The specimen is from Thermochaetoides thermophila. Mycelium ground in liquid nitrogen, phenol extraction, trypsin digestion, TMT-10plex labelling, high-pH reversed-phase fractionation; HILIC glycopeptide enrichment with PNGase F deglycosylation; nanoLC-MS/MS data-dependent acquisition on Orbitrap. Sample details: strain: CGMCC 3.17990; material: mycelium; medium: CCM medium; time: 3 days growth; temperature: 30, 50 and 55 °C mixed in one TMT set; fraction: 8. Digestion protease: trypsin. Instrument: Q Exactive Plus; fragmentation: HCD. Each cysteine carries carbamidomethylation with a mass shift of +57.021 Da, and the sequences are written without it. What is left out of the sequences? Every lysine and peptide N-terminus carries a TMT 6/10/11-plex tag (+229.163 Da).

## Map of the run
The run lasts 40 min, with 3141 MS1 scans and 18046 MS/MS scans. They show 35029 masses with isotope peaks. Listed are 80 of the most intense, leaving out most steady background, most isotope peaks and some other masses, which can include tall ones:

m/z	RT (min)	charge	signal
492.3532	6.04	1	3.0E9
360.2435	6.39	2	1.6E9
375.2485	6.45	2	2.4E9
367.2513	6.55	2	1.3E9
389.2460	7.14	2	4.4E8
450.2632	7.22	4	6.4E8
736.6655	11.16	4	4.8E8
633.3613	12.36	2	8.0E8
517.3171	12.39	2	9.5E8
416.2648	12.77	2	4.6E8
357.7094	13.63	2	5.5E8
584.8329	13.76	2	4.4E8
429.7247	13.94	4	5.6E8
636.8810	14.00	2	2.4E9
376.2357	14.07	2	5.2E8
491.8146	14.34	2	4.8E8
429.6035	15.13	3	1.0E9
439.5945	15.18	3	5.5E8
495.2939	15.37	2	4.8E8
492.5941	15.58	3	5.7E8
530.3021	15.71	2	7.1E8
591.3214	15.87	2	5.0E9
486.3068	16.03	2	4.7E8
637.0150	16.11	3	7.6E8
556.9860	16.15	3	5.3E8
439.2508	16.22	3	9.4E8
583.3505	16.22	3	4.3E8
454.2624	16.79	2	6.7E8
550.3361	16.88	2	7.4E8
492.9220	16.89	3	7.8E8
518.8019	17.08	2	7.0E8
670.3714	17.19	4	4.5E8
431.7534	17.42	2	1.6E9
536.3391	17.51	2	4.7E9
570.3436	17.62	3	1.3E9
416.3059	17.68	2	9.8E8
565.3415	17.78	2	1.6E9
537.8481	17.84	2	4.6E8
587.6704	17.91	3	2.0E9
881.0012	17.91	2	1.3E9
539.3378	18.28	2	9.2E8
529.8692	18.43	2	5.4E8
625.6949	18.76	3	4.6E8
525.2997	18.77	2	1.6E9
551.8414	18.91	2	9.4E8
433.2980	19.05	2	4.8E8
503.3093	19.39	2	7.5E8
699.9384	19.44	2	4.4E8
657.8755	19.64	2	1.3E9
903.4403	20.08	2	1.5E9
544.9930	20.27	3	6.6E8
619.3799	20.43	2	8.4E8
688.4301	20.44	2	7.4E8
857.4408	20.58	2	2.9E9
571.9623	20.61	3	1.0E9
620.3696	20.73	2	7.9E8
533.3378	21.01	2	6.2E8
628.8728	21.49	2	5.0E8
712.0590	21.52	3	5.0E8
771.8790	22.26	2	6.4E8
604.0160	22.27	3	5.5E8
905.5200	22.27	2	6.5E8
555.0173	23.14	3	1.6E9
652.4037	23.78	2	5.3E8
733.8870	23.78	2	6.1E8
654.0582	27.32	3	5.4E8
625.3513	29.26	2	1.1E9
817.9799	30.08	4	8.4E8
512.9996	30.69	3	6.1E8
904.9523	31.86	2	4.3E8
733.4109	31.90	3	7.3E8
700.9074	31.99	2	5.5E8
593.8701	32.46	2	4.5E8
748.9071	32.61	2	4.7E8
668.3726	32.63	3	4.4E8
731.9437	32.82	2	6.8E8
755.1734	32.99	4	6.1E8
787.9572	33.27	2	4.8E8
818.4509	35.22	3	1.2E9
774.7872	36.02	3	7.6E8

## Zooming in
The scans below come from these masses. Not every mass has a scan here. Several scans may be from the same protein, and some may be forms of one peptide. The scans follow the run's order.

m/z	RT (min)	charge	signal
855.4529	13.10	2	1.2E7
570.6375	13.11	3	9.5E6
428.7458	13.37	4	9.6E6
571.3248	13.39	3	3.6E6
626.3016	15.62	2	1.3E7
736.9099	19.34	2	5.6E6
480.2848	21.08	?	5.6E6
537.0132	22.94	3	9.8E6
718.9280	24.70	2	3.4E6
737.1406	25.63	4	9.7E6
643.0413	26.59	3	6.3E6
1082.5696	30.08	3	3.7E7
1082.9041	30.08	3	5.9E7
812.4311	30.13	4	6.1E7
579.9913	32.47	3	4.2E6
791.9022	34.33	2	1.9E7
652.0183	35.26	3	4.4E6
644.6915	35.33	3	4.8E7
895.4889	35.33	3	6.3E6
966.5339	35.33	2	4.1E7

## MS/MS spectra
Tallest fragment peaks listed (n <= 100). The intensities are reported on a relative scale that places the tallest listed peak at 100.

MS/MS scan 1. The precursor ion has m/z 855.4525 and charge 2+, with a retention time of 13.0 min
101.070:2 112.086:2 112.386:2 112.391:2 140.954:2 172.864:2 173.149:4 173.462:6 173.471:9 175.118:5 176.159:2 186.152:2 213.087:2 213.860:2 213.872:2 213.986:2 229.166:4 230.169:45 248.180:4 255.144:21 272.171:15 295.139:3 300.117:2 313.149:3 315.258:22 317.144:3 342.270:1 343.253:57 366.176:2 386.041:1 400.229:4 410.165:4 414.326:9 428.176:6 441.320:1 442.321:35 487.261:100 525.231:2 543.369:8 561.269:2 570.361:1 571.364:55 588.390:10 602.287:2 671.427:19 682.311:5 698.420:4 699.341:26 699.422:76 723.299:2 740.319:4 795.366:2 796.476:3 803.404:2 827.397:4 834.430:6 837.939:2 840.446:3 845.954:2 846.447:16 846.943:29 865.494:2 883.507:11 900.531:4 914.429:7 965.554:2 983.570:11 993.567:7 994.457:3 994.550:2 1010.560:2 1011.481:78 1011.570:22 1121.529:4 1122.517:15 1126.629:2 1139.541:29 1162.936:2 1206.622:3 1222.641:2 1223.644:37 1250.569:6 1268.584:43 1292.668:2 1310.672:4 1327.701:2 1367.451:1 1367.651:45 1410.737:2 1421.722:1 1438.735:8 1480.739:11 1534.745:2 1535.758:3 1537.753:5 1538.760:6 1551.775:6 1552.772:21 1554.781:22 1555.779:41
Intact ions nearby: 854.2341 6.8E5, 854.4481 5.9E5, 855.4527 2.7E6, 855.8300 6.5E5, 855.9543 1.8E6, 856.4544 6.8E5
Best candidate: LVEQPSQPDSQPR
How sure: firm
Peak labels:
imm Q	101.070
imm R-17	112.086
y1	175.118
internal-PD	213.087
tag ion	230.169
y2-17	255.144
y2	272.171
internal-QPS-18	295.139
internal-PDS	300.117
internal-QPS	313.149
a1	315.258
b1	343.253
y3	400.229
a2	414.326
internal-SQPD	428.176
b2	442.321
y4	487.261
internal-PSQPD	525.231
a3	543.369
y10-18^2	561.269
b3	571.364
y5	602.287
a4	671.427
y6-17	682.311
y6	699.341
b4	699.422
b5	796.476
y7	827.397
precursor-18^2	846.447
precursor-17^2	846.943
b6-18	865.494
b6	883.507
y8	914.429
a7	983.570
y9-17	994.457
y9	1011.481
b7	1011.570
y10-18	1121.529
y10-17	1122.517
y10	1139.541
b9-17	1206.622
b9	1223.644
y11-18	1250.569
y11	1268.584
b10-18	1292.668
b10	1310.672
y12	1367.651
a11	1410.737
b11	1438.735

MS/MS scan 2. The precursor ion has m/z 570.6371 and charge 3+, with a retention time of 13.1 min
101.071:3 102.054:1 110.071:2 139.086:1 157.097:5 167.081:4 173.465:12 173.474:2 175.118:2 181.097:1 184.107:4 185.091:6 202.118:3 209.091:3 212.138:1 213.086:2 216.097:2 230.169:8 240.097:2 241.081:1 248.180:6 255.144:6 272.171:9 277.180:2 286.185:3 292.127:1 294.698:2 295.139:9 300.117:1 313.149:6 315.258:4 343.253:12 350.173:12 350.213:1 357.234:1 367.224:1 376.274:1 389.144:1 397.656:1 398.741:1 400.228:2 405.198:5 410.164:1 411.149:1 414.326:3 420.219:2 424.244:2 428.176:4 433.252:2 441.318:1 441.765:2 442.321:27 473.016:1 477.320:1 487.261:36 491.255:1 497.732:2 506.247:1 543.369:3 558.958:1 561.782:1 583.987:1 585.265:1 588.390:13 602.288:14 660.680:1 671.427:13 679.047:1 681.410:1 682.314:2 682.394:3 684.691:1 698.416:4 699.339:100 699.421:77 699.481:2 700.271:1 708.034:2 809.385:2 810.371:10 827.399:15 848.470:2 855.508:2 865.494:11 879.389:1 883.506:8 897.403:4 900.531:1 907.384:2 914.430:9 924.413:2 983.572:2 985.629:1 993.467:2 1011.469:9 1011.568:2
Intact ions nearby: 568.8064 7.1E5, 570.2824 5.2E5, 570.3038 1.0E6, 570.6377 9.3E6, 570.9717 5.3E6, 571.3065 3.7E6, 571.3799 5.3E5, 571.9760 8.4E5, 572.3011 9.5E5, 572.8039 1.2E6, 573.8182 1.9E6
Same neutral mass as scan 1, at another charge and at about the same time. Shared peaks include that scan's y1, y2, y3, y4, y5, y6, y7 and y8.
Best candidate: LVEQPSQPDSQPR
How sure: firm
Peak labels:
imm Q	101.071
imm E	102.054
internal-PS-28	157.097
internal-PS-18	167.081
y1	175.118
internal-PS	185.091
internal-PD	213.086
internal-SQ	216.097
tag ion	230.169
y2-17	255.144
y2	272.171
internal-QPS-18	295.139
internal-PDS	300.117
internal-QPS	313.149
a1	315.258
b1	343.253
y6^2	350.173
y3	400.228
y7-18^2	405.198
a2	414.326
internal-SQPD	428.176
b2	442.321
y4	487.261
y9-17^2	497.732
y9^2	506.247
a3	543.369
y5-17	585.265
y5	602.288
a4	671.427
b4-18	681.410
y6-17	682.314
b4-17	682.394
y6	699.339
b4	699.421
y7-18	809.385
y7-17	810.371
y7	827.399
a6	855.508
b6-18	865.494
b6	883.506
y8-17	897.403
y8	914.430
a7	983.572
y9-18	993.467
b7	1011.568

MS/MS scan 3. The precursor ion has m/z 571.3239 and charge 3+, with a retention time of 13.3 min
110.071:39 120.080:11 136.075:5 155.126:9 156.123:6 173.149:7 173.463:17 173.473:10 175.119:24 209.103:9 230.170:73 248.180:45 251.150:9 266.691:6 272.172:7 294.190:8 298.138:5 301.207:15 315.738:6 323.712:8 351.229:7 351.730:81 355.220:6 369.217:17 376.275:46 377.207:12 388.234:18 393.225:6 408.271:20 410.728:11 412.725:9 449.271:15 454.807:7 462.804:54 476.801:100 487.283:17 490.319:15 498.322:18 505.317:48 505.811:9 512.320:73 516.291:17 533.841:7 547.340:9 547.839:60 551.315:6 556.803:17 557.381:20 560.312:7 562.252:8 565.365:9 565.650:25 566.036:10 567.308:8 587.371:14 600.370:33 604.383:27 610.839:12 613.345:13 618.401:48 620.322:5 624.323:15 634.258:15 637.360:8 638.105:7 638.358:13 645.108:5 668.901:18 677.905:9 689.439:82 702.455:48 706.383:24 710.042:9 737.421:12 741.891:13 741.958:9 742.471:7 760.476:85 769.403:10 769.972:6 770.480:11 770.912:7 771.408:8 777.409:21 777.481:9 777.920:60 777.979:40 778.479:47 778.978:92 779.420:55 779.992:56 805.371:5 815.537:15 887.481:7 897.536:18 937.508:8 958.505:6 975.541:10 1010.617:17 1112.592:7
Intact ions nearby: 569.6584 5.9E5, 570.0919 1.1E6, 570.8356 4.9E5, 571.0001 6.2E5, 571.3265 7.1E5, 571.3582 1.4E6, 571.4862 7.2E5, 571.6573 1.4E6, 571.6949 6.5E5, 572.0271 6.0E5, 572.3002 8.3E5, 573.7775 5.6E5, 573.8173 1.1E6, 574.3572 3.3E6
Best candidate: AWIHAEENKR
How sure: good
Peak labels:
imm H	110.071
y1	175.119
tag ion	230.170
y2^2	266.691
b1	301.207
y3^2	323.712
b4^2	369.217
y4^2	388.234
b2	487.283
y7^2	556.803
precursor-17^3	565.650
b3	600.370
y8^2	613.345
y9^2	706.383
b4	737.421
y5-17	887.481
b6	937.508
y6-17	958.505
y6	975.541
y7	1112.592
Looks chimeric with: KDLHAAIEK/3 at m/z 571.36, with y1 376.275, y2 505.317, y3 618.401, y4 689.439, b2 702.455, y5 760.476, b3 815.537, y6 897.536, y7 1010.617

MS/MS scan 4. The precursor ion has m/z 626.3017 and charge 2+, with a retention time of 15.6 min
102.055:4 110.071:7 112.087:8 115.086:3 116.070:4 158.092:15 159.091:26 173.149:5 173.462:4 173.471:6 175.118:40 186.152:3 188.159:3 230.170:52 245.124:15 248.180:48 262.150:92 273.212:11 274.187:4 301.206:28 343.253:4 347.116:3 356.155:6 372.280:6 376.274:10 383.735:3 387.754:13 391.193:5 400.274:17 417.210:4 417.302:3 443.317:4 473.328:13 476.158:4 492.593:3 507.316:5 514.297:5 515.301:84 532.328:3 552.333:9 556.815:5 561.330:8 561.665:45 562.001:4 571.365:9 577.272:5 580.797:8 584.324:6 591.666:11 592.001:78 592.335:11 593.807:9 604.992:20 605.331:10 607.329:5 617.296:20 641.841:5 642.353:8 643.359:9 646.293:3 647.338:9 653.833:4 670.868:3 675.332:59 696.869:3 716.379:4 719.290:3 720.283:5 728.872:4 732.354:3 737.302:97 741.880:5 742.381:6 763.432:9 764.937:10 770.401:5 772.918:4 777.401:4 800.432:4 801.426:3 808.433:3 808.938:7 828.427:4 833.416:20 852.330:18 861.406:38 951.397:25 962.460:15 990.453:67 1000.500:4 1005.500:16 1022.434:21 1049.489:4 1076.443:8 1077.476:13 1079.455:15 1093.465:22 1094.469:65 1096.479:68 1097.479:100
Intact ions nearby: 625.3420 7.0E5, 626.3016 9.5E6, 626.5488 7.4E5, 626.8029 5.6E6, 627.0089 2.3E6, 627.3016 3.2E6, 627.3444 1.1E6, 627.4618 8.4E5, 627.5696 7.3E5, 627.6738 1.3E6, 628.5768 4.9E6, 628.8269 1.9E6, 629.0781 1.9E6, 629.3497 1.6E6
Best candidate: AVDCWESR
How sure: firm
Peak labels:
imm E	102.055
imm R-17	112.087
y1-17	158.092
imm W	159.091
y1	175.118
tag ion	230.170
y2-17	245.124
y2	262.150
a1	273.212
b1	301.206
internal-CW	347.116
a2	372.280
y3	391.193
b2	400.274
internal-CWE	476.158
b3	515.301
y4	577.272
precursor-18^2	617.296
a4	647.338
b4	675.332
y5-18	719.290
y5	737.302
a5	833.416
y6	852.330
b5	861.406
y7	951.397
a6	962.460
b6	990.453
a7	1049.489
b7	1077.476

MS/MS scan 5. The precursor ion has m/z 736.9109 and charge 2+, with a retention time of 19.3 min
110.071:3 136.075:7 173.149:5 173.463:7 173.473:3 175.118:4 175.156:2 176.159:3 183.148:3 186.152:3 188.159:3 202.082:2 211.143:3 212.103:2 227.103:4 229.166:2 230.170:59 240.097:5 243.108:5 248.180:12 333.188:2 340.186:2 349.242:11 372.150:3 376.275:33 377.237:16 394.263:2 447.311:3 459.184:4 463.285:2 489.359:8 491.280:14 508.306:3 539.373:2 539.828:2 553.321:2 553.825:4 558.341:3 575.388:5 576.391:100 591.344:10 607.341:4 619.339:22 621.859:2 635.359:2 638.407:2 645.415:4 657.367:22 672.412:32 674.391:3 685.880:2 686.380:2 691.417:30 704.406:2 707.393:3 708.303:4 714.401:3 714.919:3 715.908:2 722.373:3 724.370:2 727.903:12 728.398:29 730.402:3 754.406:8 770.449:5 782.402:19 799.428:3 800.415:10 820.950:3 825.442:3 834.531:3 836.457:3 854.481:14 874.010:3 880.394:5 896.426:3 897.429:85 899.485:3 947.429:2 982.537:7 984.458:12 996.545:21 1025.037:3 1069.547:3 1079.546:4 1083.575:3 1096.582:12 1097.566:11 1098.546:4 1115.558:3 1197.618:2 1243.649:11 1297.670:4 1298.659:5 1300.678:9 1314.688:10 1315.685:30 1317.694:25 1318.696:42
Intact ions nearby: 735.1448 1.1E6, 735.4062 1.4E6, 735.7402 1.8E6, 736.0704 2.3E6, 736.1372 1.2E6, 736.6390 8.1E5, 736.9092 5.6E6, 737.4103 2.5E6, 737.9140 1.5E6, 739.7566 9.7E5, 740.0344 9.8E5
Best candidate: FNQYN[Deamidated]SIK
How sure: firm
Peak labels:
imm Y	136.075
tag ion	230.170
internal-NQ	243.108
a1	349.242
y1	376.275
b1	377.237
a2	463.285
y2	489.359
b2	491.280
y3	576.391
a3	591.344
b3	619.339
y4-17	674.391
y4	691.417
precursor-18^2	727.903
precursor-17^2	728.398
a4	754.406
b4	782.402
y5	854.481
b5-17	880.394
b5	897.429
y6	982.537
b6	984.458
y7	1096.582

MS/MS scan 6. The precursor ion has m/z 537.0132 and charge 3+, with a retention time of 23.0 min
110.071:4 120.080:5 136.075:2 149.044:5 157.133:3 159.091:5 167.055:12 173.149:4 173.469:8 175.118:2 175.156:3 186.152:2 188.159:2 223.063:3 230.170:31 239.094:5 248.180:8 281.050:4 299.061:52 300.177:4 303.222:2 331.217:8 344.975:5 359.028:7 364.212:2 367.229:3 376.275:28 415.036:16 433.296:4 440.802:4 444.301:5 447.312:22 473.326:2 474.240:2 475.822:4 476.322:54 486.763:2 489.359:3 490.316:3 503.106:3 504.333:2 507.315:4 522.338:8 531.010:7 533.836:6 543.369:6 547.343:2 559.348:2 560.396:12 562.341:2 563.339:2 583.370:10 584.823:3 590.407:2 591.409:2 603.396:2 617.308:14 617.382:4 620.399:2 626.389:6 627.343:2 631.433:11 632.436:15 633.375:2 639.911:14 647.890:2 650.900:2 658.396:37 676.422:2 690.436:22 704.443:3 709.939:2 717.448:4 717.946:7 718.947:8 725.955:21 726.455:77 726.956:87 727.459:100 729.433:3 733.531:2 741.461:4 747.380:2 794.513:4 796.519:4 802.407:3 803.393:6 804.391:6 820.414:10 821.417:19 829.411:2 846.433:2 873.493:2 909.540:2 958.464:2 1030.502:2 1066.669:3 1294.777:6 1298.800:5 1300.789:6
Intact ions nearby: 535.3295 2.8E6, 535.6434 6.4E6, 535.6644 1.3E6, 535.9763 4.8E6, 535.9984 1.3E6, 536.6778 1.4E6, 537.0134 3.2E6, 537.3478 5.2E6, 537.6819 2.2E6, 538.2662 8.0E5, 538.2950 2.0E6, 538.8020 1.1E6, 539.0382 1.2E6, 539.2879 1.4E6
Best candidate: TLVDAFKK
How sure: firm
Peak labels:
imm F	120.080
tag ion	230.170
a1	303.222
b1	331.217
y1	376.275
y3^2	440.802
b2	444.301
y4^2	476.322
precursor-18^3	531.010
y5^2	533.836
b3	543.369
y6^2	583.370
b7^2	617.382
y7^2	639.911
b4	658.396
b5	729.433
y2	733.531
y5	1066.669

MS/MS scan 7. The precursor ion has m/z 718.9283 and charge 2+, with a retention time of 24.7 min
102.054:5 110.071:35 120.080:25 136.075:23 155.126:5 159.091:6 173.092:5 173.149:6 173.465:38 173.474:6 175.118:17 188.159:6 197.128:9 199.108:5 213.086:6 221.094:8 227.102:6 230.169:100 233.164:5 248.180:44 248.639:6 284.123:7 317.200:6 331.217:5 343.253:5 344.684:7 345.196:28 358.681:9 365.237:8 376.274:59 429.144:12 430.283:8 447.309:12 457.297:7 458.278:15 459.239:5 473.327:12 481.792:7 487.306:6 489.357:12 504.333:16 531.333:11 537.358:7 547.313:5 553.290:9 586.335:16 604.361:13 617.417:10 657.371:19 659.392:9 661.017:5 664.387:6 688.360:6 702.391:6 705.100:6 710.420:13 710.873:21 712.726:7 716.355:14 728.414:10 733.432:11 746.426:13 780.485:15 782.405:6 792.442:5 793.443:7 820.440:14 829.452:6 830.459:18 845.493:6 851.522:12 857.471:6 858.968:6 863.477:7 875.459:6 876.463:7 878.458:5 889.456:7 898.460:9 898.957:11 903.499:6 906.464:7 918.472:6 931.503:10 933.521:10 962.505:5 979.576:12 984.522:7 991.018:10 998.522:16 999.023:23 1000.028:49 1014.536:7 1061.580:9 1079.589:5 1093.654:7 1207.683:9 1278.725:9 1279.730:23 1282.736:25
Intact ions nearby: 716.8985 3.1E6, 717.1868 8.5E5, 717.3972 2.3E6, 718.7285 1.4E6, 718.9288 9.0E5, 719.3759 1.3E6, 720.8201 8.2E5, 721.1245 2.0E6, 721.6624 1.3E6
Best candidate: DIQAYLQK
How sure: firm
Peak labels:
imm Y	136.075
tag ion	230.169
a1	317.200
b1	345.196
y1	376.274
a2	430.283
b2	458.278
y2-17	487.306
y2	504.333
b3	586.335
y3	617.417
b4	657.371
precursor-17^2	710.420
y4	780.485
a5	792.442
b5	820.440
y5	851.522
b6	933.521
y6	979.576
b7	1061.580

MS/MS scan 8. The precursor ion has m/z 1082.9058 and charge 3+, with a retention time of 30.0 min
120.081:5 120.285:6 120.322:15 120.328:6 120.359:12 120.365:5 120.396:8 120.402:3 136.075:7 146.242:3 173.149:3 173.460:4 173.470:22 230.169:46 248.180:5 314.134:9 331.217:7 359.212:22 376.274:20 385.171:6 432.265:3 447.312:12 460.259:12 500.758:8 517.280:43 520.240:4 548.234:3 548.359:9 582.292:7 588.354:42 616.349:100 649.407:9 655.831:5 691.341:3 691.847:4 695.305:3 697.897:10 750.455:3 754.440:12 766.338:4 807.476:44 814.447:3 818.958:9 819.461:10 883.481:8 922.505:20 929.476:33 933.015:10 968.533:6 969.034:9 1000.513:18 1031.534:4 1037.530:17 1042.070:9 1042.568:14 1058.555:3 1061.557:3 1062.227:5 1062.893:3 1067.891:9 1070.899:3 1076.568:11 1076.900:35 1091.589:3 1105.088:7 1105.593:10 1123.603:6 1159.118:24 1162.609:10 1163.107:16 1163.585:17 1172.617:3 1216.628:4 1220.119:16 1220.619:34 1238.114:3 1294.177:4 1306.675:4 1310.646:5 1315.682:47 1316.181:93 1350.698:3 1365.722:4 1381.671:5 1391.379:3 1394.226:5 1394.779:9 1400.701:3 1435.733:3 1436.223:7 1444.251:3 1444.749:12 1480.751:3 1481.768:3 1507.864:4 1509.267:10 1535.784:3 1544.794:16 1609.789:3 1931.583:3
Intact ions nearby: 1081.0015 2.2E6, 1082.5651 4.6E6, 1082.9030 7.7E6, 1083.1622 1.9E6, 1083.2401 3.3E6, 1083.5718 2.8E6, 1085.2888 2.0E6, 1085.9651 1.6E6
Best candidate: ETGVPTDAYFAVEEIKDDGTTTAK picked at isotope +1
How sure: firm
Peak labels:
imm F	120.081
imm Y	136.075
tag ion	230.169
internal-PTD	314.134
a1	331.217
b1	359.212
y1	376.274
internal-PTDA	385.171
a2	432.265
y2	447.312
b2	460.259
b3	517.280
internal-PTDAY	548.234
y3	548.359
a4	588.354
b4	616.349
y4	649.407
internal-PTDAYF	695.305
y9^2	697.897
y5	750.455
y10^2	754.440
y6	807.476
b6	814.447
y11^2	818.958
y11^2 isotope	819.461
y12^2	883.481
y7	922.505
b7	929.476
y13^2	933.015
y14^2	968.533
y14^2 isotope	969.034
b8	1000.513
y8	1037.530
y15^2	1042.070
y15^2 isotope	1042.568
precursor-18^3	1076.568
precursor-17^3	1076.900
b16^2	1105.088
b16^2 isotope	1105.593
y16^2	1123.603
y17^2	1159.118
b17^2	1162.609
b17^2 isotope	1163.107
b9	1163.585
y18^2	1216.628
b18^2	1220.119
b18^2 isotope	1220.619
y20-18^2	1306.675
b10	1310.646
y20^2	1315.682
y20^2 isotope	1316.181
b11	1381.671
y9	1394.779
y23^2	1444.251
y23^2 isotope	1444.749
b12	1480.751
y10	1507.864
b13	1609.789

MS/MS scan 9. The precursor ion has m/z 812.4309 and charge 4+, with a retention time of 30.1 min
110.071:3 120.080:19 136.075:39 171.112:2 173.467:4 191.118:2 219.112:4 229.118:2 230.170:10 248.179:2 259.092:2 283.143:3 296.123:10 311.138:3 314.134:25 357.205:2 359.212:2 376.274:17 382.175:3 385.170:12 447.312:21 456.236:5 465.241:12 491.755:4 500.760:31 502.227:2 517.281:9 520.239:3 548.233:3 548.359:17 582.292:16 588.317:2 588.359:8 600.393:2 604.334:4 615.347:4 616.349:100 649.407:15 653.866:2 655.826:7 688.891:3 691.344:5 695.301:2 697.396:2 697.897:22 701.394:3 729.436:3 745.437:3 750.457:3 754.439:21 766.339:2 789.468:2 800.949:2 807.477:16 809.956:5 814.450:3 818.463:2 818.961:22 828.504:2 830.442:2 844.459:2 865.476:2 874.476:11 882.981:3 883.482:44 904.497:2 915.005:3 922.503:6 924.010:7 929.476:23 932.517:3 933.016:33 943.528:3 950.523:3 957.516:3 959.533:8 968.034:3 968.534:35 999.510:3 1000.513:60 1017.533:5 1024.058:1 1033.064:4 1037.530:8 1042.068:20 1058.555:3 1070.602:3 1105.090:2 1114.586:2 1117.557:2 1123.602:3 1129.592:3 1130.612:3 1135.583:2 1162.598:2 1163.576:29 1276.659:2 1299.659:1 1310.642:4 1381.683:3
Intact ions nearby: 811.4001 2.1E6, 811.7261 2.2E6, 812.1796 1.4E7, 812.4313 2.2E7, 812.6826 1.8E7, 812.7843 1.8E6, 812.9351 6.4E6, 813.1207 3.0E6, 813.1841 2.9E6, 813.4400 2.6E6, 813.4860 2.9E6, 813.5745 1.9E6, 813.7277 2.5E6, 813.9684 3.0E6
Best candidate: ETGVPTDAYFAVEEIKDDGTTTAK picked at isotope +1
How sure: firm
Peak labels:
imm F	120.080
imm Y	136.075
internal-AV	171.112
internal-FA-28	191.118
internal-FA	219.112
internal-VE	229.118
tag ion	230.170
internal-EE	259.092
internal-YF-28	283.143
internal-PTD-18	296.123
internal-YF	311.138
internal-PTD	314.134
b1	359.212
y1	376.274
internal-AYF	382.175
internal-PTDA	385.170
y2	447.312
b3	517.281
internal-PTDAY	548.233
y3	548.359
internal-KDD	588.317
internal-EIK	600.393
b4	616.349
y4	649.407
y9-18^2	688.891
internal-PTDAYF	695.301
y9^2	697.897
internal-EEIK	729.436
y10-18^2	745.437
y5	750.457
y10^2	754.439
y6-18	789.468
y6	807.477
y11-18^2	809.956
b6	814.450
y11^2	818.961
y12-18^2	874.476
y12^2	883.482
y7-18	904.497
y7	922.503
y13-18^2	924.010
b7	929.476
y13^2	933.016
y14-18^2	959.533
y14^2	968.534
b8	1000.513
y15-18^2	1033.064
y8	1037.530
y15^2	1042.068
b16^2	1105.090
y16-18^2	1114.586
y16^2	1123.602
a9	1135.583
b17^2	1162.598
b9	1163.576
b10	1310.642
b11	1381.683

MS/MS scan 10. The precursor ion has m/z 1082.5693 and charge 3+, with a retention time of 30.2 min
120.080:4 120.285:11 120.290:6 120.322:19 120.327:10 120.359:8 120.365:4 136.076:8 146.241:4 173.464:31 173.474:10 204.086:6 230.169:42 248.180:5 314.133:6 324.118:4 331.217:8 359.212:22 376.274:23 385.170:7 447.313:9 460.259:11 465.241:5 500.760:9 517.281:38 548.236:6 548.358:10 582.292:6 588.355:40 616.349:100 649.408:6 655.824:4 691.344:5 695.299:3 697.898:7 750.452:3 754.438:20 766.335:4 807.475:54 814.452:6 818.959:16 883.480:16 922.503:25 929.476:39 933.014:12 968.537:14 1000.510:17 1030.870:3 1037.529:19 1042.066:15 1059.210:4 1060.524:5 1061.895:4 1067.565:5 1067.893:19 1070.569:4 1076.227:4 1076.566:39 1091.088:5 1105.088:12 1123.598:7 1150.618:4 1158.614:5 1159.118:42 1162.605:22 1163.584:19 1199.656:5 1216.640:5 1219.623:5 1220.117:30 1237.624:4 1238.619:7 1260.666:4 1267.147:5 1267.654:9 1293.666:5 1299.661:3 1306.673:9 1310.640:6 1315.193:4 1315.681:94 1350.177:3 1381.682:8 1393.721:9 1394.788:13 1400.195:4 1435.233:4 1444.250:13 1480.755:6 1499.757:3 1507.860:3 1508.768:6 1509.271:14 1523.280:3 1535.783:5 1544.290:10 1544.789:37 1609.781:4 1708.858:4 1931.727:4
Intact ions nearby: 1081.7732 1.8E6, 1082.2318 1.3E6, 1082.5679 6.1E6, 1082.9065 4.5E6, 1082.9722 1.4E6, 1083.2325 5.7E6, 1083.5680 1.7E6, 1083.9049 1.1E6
Best candidate: ETGVPTDAYFAVEEIKDDGTTTAK
How sure: firm
Peak labels:
imm F	120.080
imm Y	136.076
tag ion	230.169
internal-PTD	314.133
a1	331.217
b1	359.212
y1	376.274
internal-PTDA	385.170
y2	447.313
b2	460.259
b3	517.281
internal-PTDAY	548.236
y3	548.358
a4	588.355
b4	616.349
y4	649.408
internal-PTDAYF	695.299
y9^2	697.898
y5	750.452
y10^2	754.438
y6	807.475
b6	814.452
y11^2	818.959
y12^2	883.480
y7	922.503
b7	929.476
y13^2	933.014
y14^2	968.537
b8	1000.510
y8	1037.529
y15^2	1042.066
precursor-18^3	1076.566
b16^2	1105.088
y16^2	1123.598
y17^2	1159.118
b17^2	1162.605
b9	1163.584
y18^2	1216.640
b18^2	1220.117
y19^2	1267.147
y19^2 isotope	1267.654
y20-18^2	1306.673
b10	1310.640
y20^2	1315.681
b11	1381.682
y22^2	1393.721
y9	1394.788
b22^2	1400.195
y23-18^2	1435.233
y23^2	1444.250
b12	1480.755
y10	1507.860
b13	1609.781

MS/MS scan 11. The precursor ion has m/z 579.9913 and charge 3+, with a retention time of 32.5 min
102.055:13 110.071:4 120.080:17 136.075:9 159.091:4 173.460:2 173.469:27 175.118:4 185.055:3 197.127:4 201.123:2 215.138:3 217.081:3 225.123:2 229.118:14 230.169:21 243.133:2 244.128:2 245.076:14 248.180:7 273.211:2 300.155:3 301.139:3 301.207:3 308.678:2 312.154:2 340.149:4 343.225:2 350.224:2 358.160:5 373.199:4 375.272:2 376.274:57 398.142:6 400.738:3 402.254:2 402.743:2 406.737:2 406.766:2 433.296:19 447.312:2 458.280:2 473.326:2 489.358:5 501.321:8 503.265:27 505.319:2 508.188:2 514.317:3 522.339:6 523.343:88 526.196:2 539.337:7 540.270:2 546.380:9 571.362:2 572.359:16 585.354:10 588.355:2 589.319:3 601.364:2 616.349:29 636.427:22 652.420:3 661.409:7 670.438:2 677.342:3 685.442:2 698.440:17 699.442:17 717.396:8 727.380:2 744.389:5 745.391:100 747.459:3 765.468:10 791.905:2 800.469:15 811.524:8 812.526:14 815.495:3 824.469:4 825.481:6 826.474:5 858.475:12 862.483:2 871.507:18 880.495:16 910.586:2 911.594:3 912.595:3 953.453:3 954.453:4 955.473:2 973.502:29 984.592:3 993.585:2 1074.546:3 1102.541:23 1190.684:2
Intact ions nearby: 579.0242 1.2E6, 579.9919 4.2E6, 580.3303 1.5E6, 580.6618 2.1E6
Best candidate: ASDLEIN[Deamidated]ELFK
How sure: firm
Peak labels:
imm E	102.055
imm F	120.080
internal-DL-28	201.123
internal-LE-28	215.138
internal-N[Deamidated]E-28	217.081
internal-LE-18	225.123
internal-DL	229.118
tag ion	230.169
internal-LE	243.133
internal-N[Deamidated]E	245.076
a1	273.211
b1	301.207
internal-DLE-18	340.149
internal-DLE	358.160
y1	376.274
b3	503.265
y2	523.343
a4	588.355
b4	616.349
y3	636.427
a5	717.396
b5-18	727.380
b5	745.391
y4-18	747.459
y4	765.468
b6	858.475
y5-18	862.483
y5	880.495
b7	973.502
y6	993.585
a8	1074.546
b8	1102.541

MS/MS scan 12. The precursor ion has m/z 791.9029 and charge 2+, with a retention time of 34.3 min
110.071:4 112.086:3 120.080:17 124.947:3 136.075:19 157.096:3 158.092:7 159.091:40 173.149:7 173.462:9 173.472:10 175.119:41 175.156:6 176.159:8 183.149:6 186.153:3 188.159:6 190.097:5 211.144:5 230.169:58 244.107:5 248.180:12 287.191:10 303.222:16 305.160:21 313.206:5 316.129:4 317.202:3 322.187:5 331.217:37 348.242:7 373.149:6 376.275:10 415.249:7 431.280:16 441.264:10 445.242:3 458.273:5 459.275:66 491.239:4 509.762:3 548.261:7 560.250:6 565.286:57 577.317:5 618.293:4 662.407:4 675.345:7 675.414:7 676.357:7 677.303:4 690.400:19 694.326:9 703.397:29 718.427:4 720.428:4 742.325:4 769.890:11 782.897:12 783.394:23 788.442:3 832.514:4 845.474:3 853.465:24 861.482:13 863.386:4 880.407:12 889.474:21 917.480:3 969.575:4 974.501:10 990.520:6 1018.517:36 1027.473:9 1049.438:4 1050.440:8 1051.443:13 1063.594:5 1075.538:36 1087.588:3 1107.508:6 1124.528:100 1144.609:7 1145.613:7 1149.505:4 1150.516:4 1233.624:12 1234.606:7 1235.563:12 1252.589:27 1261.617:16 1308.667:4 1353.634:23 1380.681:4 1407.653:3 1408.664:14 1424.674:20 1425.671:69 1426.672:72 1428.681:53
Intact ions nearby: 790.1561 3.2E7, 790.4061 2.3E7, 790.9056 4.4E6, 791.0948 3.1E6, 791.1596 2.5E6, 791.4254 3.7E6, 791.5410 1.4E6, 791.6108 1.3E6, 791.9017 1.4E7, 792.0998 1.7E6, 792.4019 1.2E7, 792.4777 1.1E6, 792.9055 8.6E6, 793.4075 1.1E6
Best candidate: TQPFWEGWFR
How sure: firm
Peak labels:
imm R-17	112.086
imm F	120.080
y1-17	158.092
imm W	159.091
y1	175.119
tag ion	230.169
internal-GW	244.107
a1	303.222
y2-17	305.160
internal-WE	316.129
y2	322.187
b1	331.217
internal-WEG	373.149
a2	431.280
b2-18	441.264
b2	459.275
y3-17	491.239
y4-17	548.261
internal-PFWE	560.250
y4	565.286
y5-17	677.303
y5	694.326
b4	703.397
precursor-18^2	782.897
precursor-17^2	783.394
a5	861.482
y6-17	863.386
y6	880.407
b5	889.474
a6	990.520
b6	1018.517
y7	1027.473
b7	1075.538
y8-17	1107.508
y8	1124.528
a8	1233.624
y9-17	1235.563
y9	1252.589
b8	1261.617
Looks chimeric with: SPYIYPLYGLGELPQGFAR/3 at m/z 790.76, with b3 577.317, b4 690.400, y7 788.442, b5 853.465, y8 917.480, y9 974.501, b7 1063.594, y10 1087.588, y11 1144.609

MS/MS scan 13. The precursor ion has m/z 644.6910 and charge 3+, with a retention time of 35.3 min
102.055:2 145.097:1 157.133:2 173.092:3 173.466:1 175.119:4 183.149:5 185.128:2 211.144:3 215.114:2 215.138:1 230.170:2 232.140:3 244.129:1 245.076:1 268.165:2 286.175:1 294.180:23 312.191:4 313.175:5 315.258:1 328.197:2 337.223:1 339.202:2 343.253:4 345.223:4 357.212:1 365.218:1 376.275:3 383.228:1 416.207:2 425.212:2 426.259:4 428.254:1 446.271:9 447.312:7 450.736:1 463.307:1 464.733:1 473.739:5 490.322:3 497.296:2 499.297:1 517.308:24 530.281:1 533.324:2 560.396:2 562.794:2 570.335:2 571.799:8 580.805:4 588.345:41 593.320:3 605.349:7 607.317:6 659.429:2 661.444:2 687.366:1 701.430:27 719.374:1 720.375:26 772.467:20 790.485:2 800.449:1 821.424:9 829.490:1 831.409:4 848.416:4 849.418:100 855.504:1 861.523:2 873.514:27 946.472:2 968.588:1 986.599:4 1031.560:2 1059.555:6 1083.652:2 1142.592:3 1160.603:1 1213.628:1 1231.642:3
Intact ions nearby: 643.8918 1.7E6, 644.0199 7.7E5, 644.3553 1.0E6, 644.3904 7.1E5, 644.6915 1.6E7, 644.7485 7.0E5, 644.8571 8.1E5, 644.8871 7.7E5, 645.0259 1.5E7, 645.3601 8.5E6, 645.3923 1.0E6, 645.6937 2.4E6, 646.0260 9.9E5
Best candidate: IFDDEPLTALAATIGR
How sure: firm
Peak labels:
imm E	102.055
internal-TA-28	145.097
internal-AL-28	157.133
internal-TA	173.092
y1	175.119
internal-PL-28	183.149
internal-AL	185.128
internal-PL	211.144
y2-17	215.114
internal-LT	215.138
tag ion	230.170
y2	232.140
internal-AAT	244.129
internal-DE	245.076
internal-LTA-18	268.165
internal-LTA	286.175
internal-PLT-18	294.180
internal-PLT	312.191
a1	315.258
y3-17	328.197
b1	343.253
y3	345.223
internal-TALA	357.212
internal-PLTA	383.228
y4	446.271
b2	490.322
y5-18	499.297
y5	517.308
y11-18^2	533.324
y6-18	570.335
y6	588.345
b3	605.349
y7	701.430
b4	720.375
y8	772.467
a5	821.424
b5-18	831.409
b5	849.418
y9-18	855.504
y9	873.514
b6	946.472
y10-18	968.588
y10	986.599
a7	1031.560
b7	1059.555
y11	1083.652
b8-18	1142.592
b8	1160.603
b9-18	1213.628
b9	1231.642

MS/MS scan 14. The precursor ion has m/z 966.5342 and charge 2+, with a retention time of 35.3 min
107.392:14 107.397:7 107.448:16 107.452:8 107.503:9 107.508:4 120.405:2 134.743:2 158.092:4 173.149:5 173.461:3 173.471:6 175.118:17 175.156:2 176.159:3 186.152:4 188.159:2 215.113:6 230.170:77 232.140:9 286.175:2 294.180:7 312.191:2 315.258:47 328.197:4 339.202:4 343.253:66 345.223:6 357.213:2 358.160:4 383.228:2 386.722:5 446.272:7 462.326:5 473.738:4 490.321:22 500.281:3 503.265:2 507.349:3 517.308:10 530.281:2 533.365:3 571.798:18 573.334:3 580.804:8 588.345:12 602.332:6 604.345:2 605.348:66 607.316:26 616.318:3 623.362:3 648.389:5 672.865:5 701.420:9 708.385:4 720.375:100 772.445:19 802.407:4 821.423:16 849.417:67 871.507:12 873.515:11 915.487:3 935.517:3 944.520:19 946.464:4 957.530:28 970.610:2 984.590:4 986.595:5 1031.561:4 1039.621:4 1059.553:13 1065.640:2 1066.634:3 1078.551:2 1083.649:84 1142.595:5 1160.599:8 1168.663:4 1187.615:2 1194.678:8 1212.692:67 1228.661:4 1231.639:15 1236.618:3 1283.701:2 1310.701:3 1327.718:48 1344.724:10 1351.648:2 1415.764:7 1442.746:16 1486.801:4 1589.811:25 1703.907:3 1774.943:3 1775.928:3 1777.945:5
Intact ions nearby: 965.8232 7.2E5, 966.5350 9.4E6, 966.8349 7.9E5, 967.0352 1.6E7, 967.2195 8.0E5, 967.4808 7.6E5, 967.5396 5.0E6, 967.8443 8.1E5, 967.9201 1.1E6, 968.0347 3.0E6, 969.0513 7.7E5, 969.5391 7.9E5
Same neutral mass as scan 13, at another charge and at about the same time. The peaks in common include that scan's y2, y3, y4, y5, y6, y9, y10 and y11.
Best candidate: IFDDEPLTALAATIGR
How sure: firm
Peak labels:
y1-17	158.092
y1	175.118
y2-17	215.113
tag ion	230.170
y2	232.140
internal-LTA	286.175
internal-PLT-18	294.180
internal-PLT	312.191
a1	315.258
y3-17	328.197
b1	343.253
y3	345.223
internal-TALA	357.213
internal-PLTA	383.228
y4	446.272
a2	462.326
b2	490.321
y5-17	500.281
y5	517.308
y6	588.345
b3	605.348
b4	720.375
a5	821.423
b5	849.417
y9	873.515
b6	946.464
precursor-18^2	957.530
y10	986.595
a7	1031.561
b7	1059.553
y11-18	1065.640
y11-18 isotope	1066.634
y11	1083.649
b8-18	1142.595
b8	1160.599
y12-18	1194.678
y12	1212.692
b9	1231.639
y13-17	1310.701
y13	1327.718
b10	1344.724
b11	1415.764
y14	1442.746
b12	1486.801
y15	1589.811

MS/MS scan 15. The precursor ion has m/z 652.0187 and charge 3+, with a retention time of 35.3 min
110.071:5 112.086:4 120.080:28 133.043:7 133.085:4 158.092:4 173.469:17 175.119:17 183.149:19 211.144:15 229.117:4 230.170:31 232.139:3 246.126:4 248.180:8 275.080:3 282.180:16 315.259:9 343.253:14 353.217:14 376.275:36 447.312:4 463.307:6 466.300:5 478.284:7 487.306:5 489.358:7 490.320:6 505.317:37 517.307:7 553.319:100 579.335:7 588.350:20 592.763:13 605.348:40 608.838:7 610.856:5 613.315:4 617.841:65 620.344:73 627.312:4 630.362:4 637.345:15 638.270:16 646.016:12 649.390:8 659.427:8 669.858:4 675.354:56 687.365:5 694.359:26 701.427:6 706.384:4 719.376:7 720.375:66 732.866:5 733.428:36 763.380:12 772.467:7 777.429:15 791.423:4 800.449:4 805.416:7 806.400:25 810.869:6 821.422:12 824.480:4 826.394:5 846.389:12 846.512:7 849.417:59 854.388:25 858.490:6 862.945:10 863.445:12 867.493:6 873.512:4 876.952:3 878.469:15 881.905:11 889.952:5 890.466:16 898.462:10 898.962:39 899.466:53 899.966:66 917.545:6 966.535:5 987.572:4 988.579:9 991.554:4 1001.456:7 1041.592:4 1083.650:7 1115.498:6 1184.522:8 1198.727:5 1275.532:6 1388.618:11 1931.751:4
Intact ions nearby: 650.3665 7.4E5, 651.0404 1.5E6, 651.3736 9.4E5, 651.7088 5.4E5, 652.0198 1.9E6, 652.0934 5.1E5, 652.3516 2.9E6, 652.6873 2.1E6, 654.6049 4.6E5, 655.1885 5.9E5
Relative to scan 14, this peptide measures about 21.98 Da heavier. Recurring here: that scan's b3, b4, y1, y2, y5, y6, y9 and y11.
Best candidate: IFDDEPLTALAATIGR and a sodium ion in place of a proton (+21.982 Da), position not fixed by the fragments
How sure: good
Peak labels:
imm R-17	112.086
imm F	120.080
y1-17	158.092
y1	175.119
tag ion	230.170
y2	232.139
a1	315.259
b1	343.253
b2	490.320
y5	517.307
y6	588.350
b3	605.348
y12-18^2	608.838
y12^2	617.841
precursor-18^3	646.016
y13^2	675.354
y7	701.427
b4	720.375
y14^2	732.866
y8	772.467
y15^2	806.400
y9	873.512
y11	1083.650

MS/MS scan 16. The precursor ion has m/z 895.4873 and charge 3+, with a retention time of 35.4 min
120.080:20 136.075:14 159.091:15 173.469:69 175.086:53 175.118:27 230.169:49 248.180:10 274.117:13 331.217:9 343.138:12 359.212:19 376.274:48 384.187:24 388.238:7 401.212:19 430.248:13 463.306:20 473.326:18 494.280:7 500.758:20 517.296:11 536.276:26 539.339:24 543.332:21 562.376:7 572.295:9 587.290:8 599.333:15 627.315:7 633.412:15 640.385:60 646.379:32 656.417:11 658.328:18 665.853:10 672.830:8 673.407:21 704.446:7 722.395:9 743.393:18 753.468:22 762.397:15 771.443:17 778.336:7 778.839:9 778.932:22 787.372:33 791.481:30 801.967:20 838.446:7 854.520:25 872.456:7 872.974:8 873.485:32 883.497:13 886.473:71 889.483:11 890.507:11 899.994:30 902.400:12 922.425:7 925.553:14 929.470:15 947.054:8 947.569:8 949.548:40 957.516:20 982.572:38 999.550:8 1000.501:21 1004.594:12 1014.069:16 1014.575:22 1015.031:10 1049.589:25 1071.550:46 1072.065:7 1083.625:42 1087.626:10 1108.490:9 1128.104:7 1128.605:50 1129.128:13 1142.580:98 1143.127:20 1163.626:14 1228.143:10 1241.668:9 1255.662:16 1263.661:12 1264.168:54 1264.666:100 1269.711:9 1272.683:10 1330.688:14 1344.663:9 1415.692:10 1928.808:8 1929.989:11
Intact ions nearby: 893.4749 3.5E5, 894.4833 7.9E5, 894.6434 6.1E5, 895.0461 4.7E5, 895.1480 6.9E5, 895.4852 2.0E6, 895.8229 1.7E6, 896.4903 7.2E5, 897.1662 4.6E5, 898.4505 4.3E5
Best candidate: EALLDDLELLAKDEAWPER
How sure: firm
Peak labels:
imm W	159.091
y1	175.118
tag ion	230.169
a1	331.217
b1	359.212
y3-17	384.187
y3	401.212
b2	430.248
b3	543.332
y4	587.290
b4	656.417
y5	658.328
y9^2	665.853
y10^2	722.395
b5	771.443
y11^2	778.932
y6	787.372
b6	886.473
precursor-18^3	889.483
y13^2	899.994
y7	902.400
b13^2	949.548
y14^2	957.516
b7	999.550
b14^2	1014.069
b14^2 isotope	1014.575
y15^2	1015.031
b15^2	1049.589
y16^2	1071.550
y17^2	1128.104
b8	1128.605
y18^2	1163.626
b9	1241.668
b18^2	1255.662
y9	1330.688
Looks chimeric with: VLGM[Oxidation]PPFVADFLM[Oxidation]GGVSAAVSK/3 at m/z 895.16, with y1 376.274, y2 463.306, y3 562.376, y4 633.412, b4 646.379, y5 704.446, y6 791.481, y8 947.569, y9 1004.594, b10 1272.683

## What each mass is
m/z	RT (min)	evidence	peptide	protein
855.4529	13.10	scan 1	LVEQPSQPDSQPR	Uncharacterized protein (G0SGJ6)
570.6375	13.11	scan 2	LVEQPSQPDSQPR	Uncharacterized protein (G0SGJ6)
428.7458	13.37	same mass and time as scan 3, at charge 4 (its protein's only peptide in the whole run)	AWIHAEENKR	Core Histone H2A/H2B/H3 domain-containing protein (G0S4E4) (rests on one peptide)
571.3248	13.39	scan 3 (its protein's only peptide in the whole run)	AWIHAEENKR	Core Histone H2A/H2B/H3 domain-containing protein (G0S4E4) (rests on one peptide)
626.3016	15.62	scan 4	AVDCWESR	Uncharacterized protein (G0SGJ6)
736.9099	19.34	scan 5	FNQYN[Deamidated]SIK	V-type proton ATPase subunit C (G0SEQ7)
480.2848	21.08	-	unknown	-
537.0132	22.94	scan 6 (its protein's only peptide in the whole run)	TLVDAFKK	Mmc1 C-terminal domain-containing protein (G0SG69) (rests on one peptide)
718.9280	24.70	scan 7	DIQAYLQK	26S proteasome regulatory subunit-like protein (G0RY12)
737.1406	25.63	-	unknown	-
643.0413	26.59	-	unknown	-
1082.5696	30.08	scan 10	ETGVPTDAYFAVEEIKDDGTTTAK	26S proteasome regulatory subunit-like protein (G0RY12)
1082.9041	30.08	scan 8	ETGVPTDAYFAVEEIKDDGTTTAK picked at isotope +1	26S proteasome regulatory subunit-like protein (G0RY12)
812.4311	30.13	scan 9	ETGVPTDAYFAVEEIKDDGTTTAK picked at isotope +1	26S proteasome regulatory subunit-like protein (G0RY12)
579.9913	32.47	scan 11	ASDLEIN[Deamidated]ELFK	26S proteasome regulatory subunit-like protein (G0RY12)
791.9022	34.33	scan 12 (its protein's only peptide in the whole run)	TQPFWEGWFR	Protein phosphatase methylesterase 1 (G0SBK3) (rests on one peptide)
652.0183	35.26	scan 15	IFDDEPLTALAATIGR and a sodium ion in place of a proton (+21.982 Da), position not fixed by the fragments	V-type proton ATPase subunit C (G0SEQ7)
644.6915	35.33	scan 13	IFDDEPLTALAATIGR	V-type proton ATPase subunit C (G0SEQ7)
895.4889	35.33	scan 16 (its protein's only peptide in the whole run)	EALLDDLELLAKDEAWPER	leucine--tRNA ligase (G0SGU5) (rests on one peptide)
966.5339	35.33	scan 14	IFDDEPLTALAATIGR	V-type proton ATPase subunit C (G0SEQ7)

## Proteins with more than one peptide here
- Scans 1, 2 and 4: 2 peptides of Uncharacterized protein (CTHT_0066560, G0SGJ6, Chaetomium thermophilum). These scans cover residues 94-114 of its 322 residues.
- Scans 5, 13, 14 and 15: 2 peptides of V-type proton ATPase subunit C (CTHT_0059350, G0SEQ7, Chaetomium thermophilum). These scans cover residues 15-30 and 140-147 of its 384 residues.
- Scans 7, 8, 9, 10 and 11: 3 peptides of 26S proteasome regulatory subunit-like protein (CTHT_0005020, G0RY12, Chaetomium thermophilum). These scans cover residues 112-122, 139-162 and 216-223 of its 353 residues.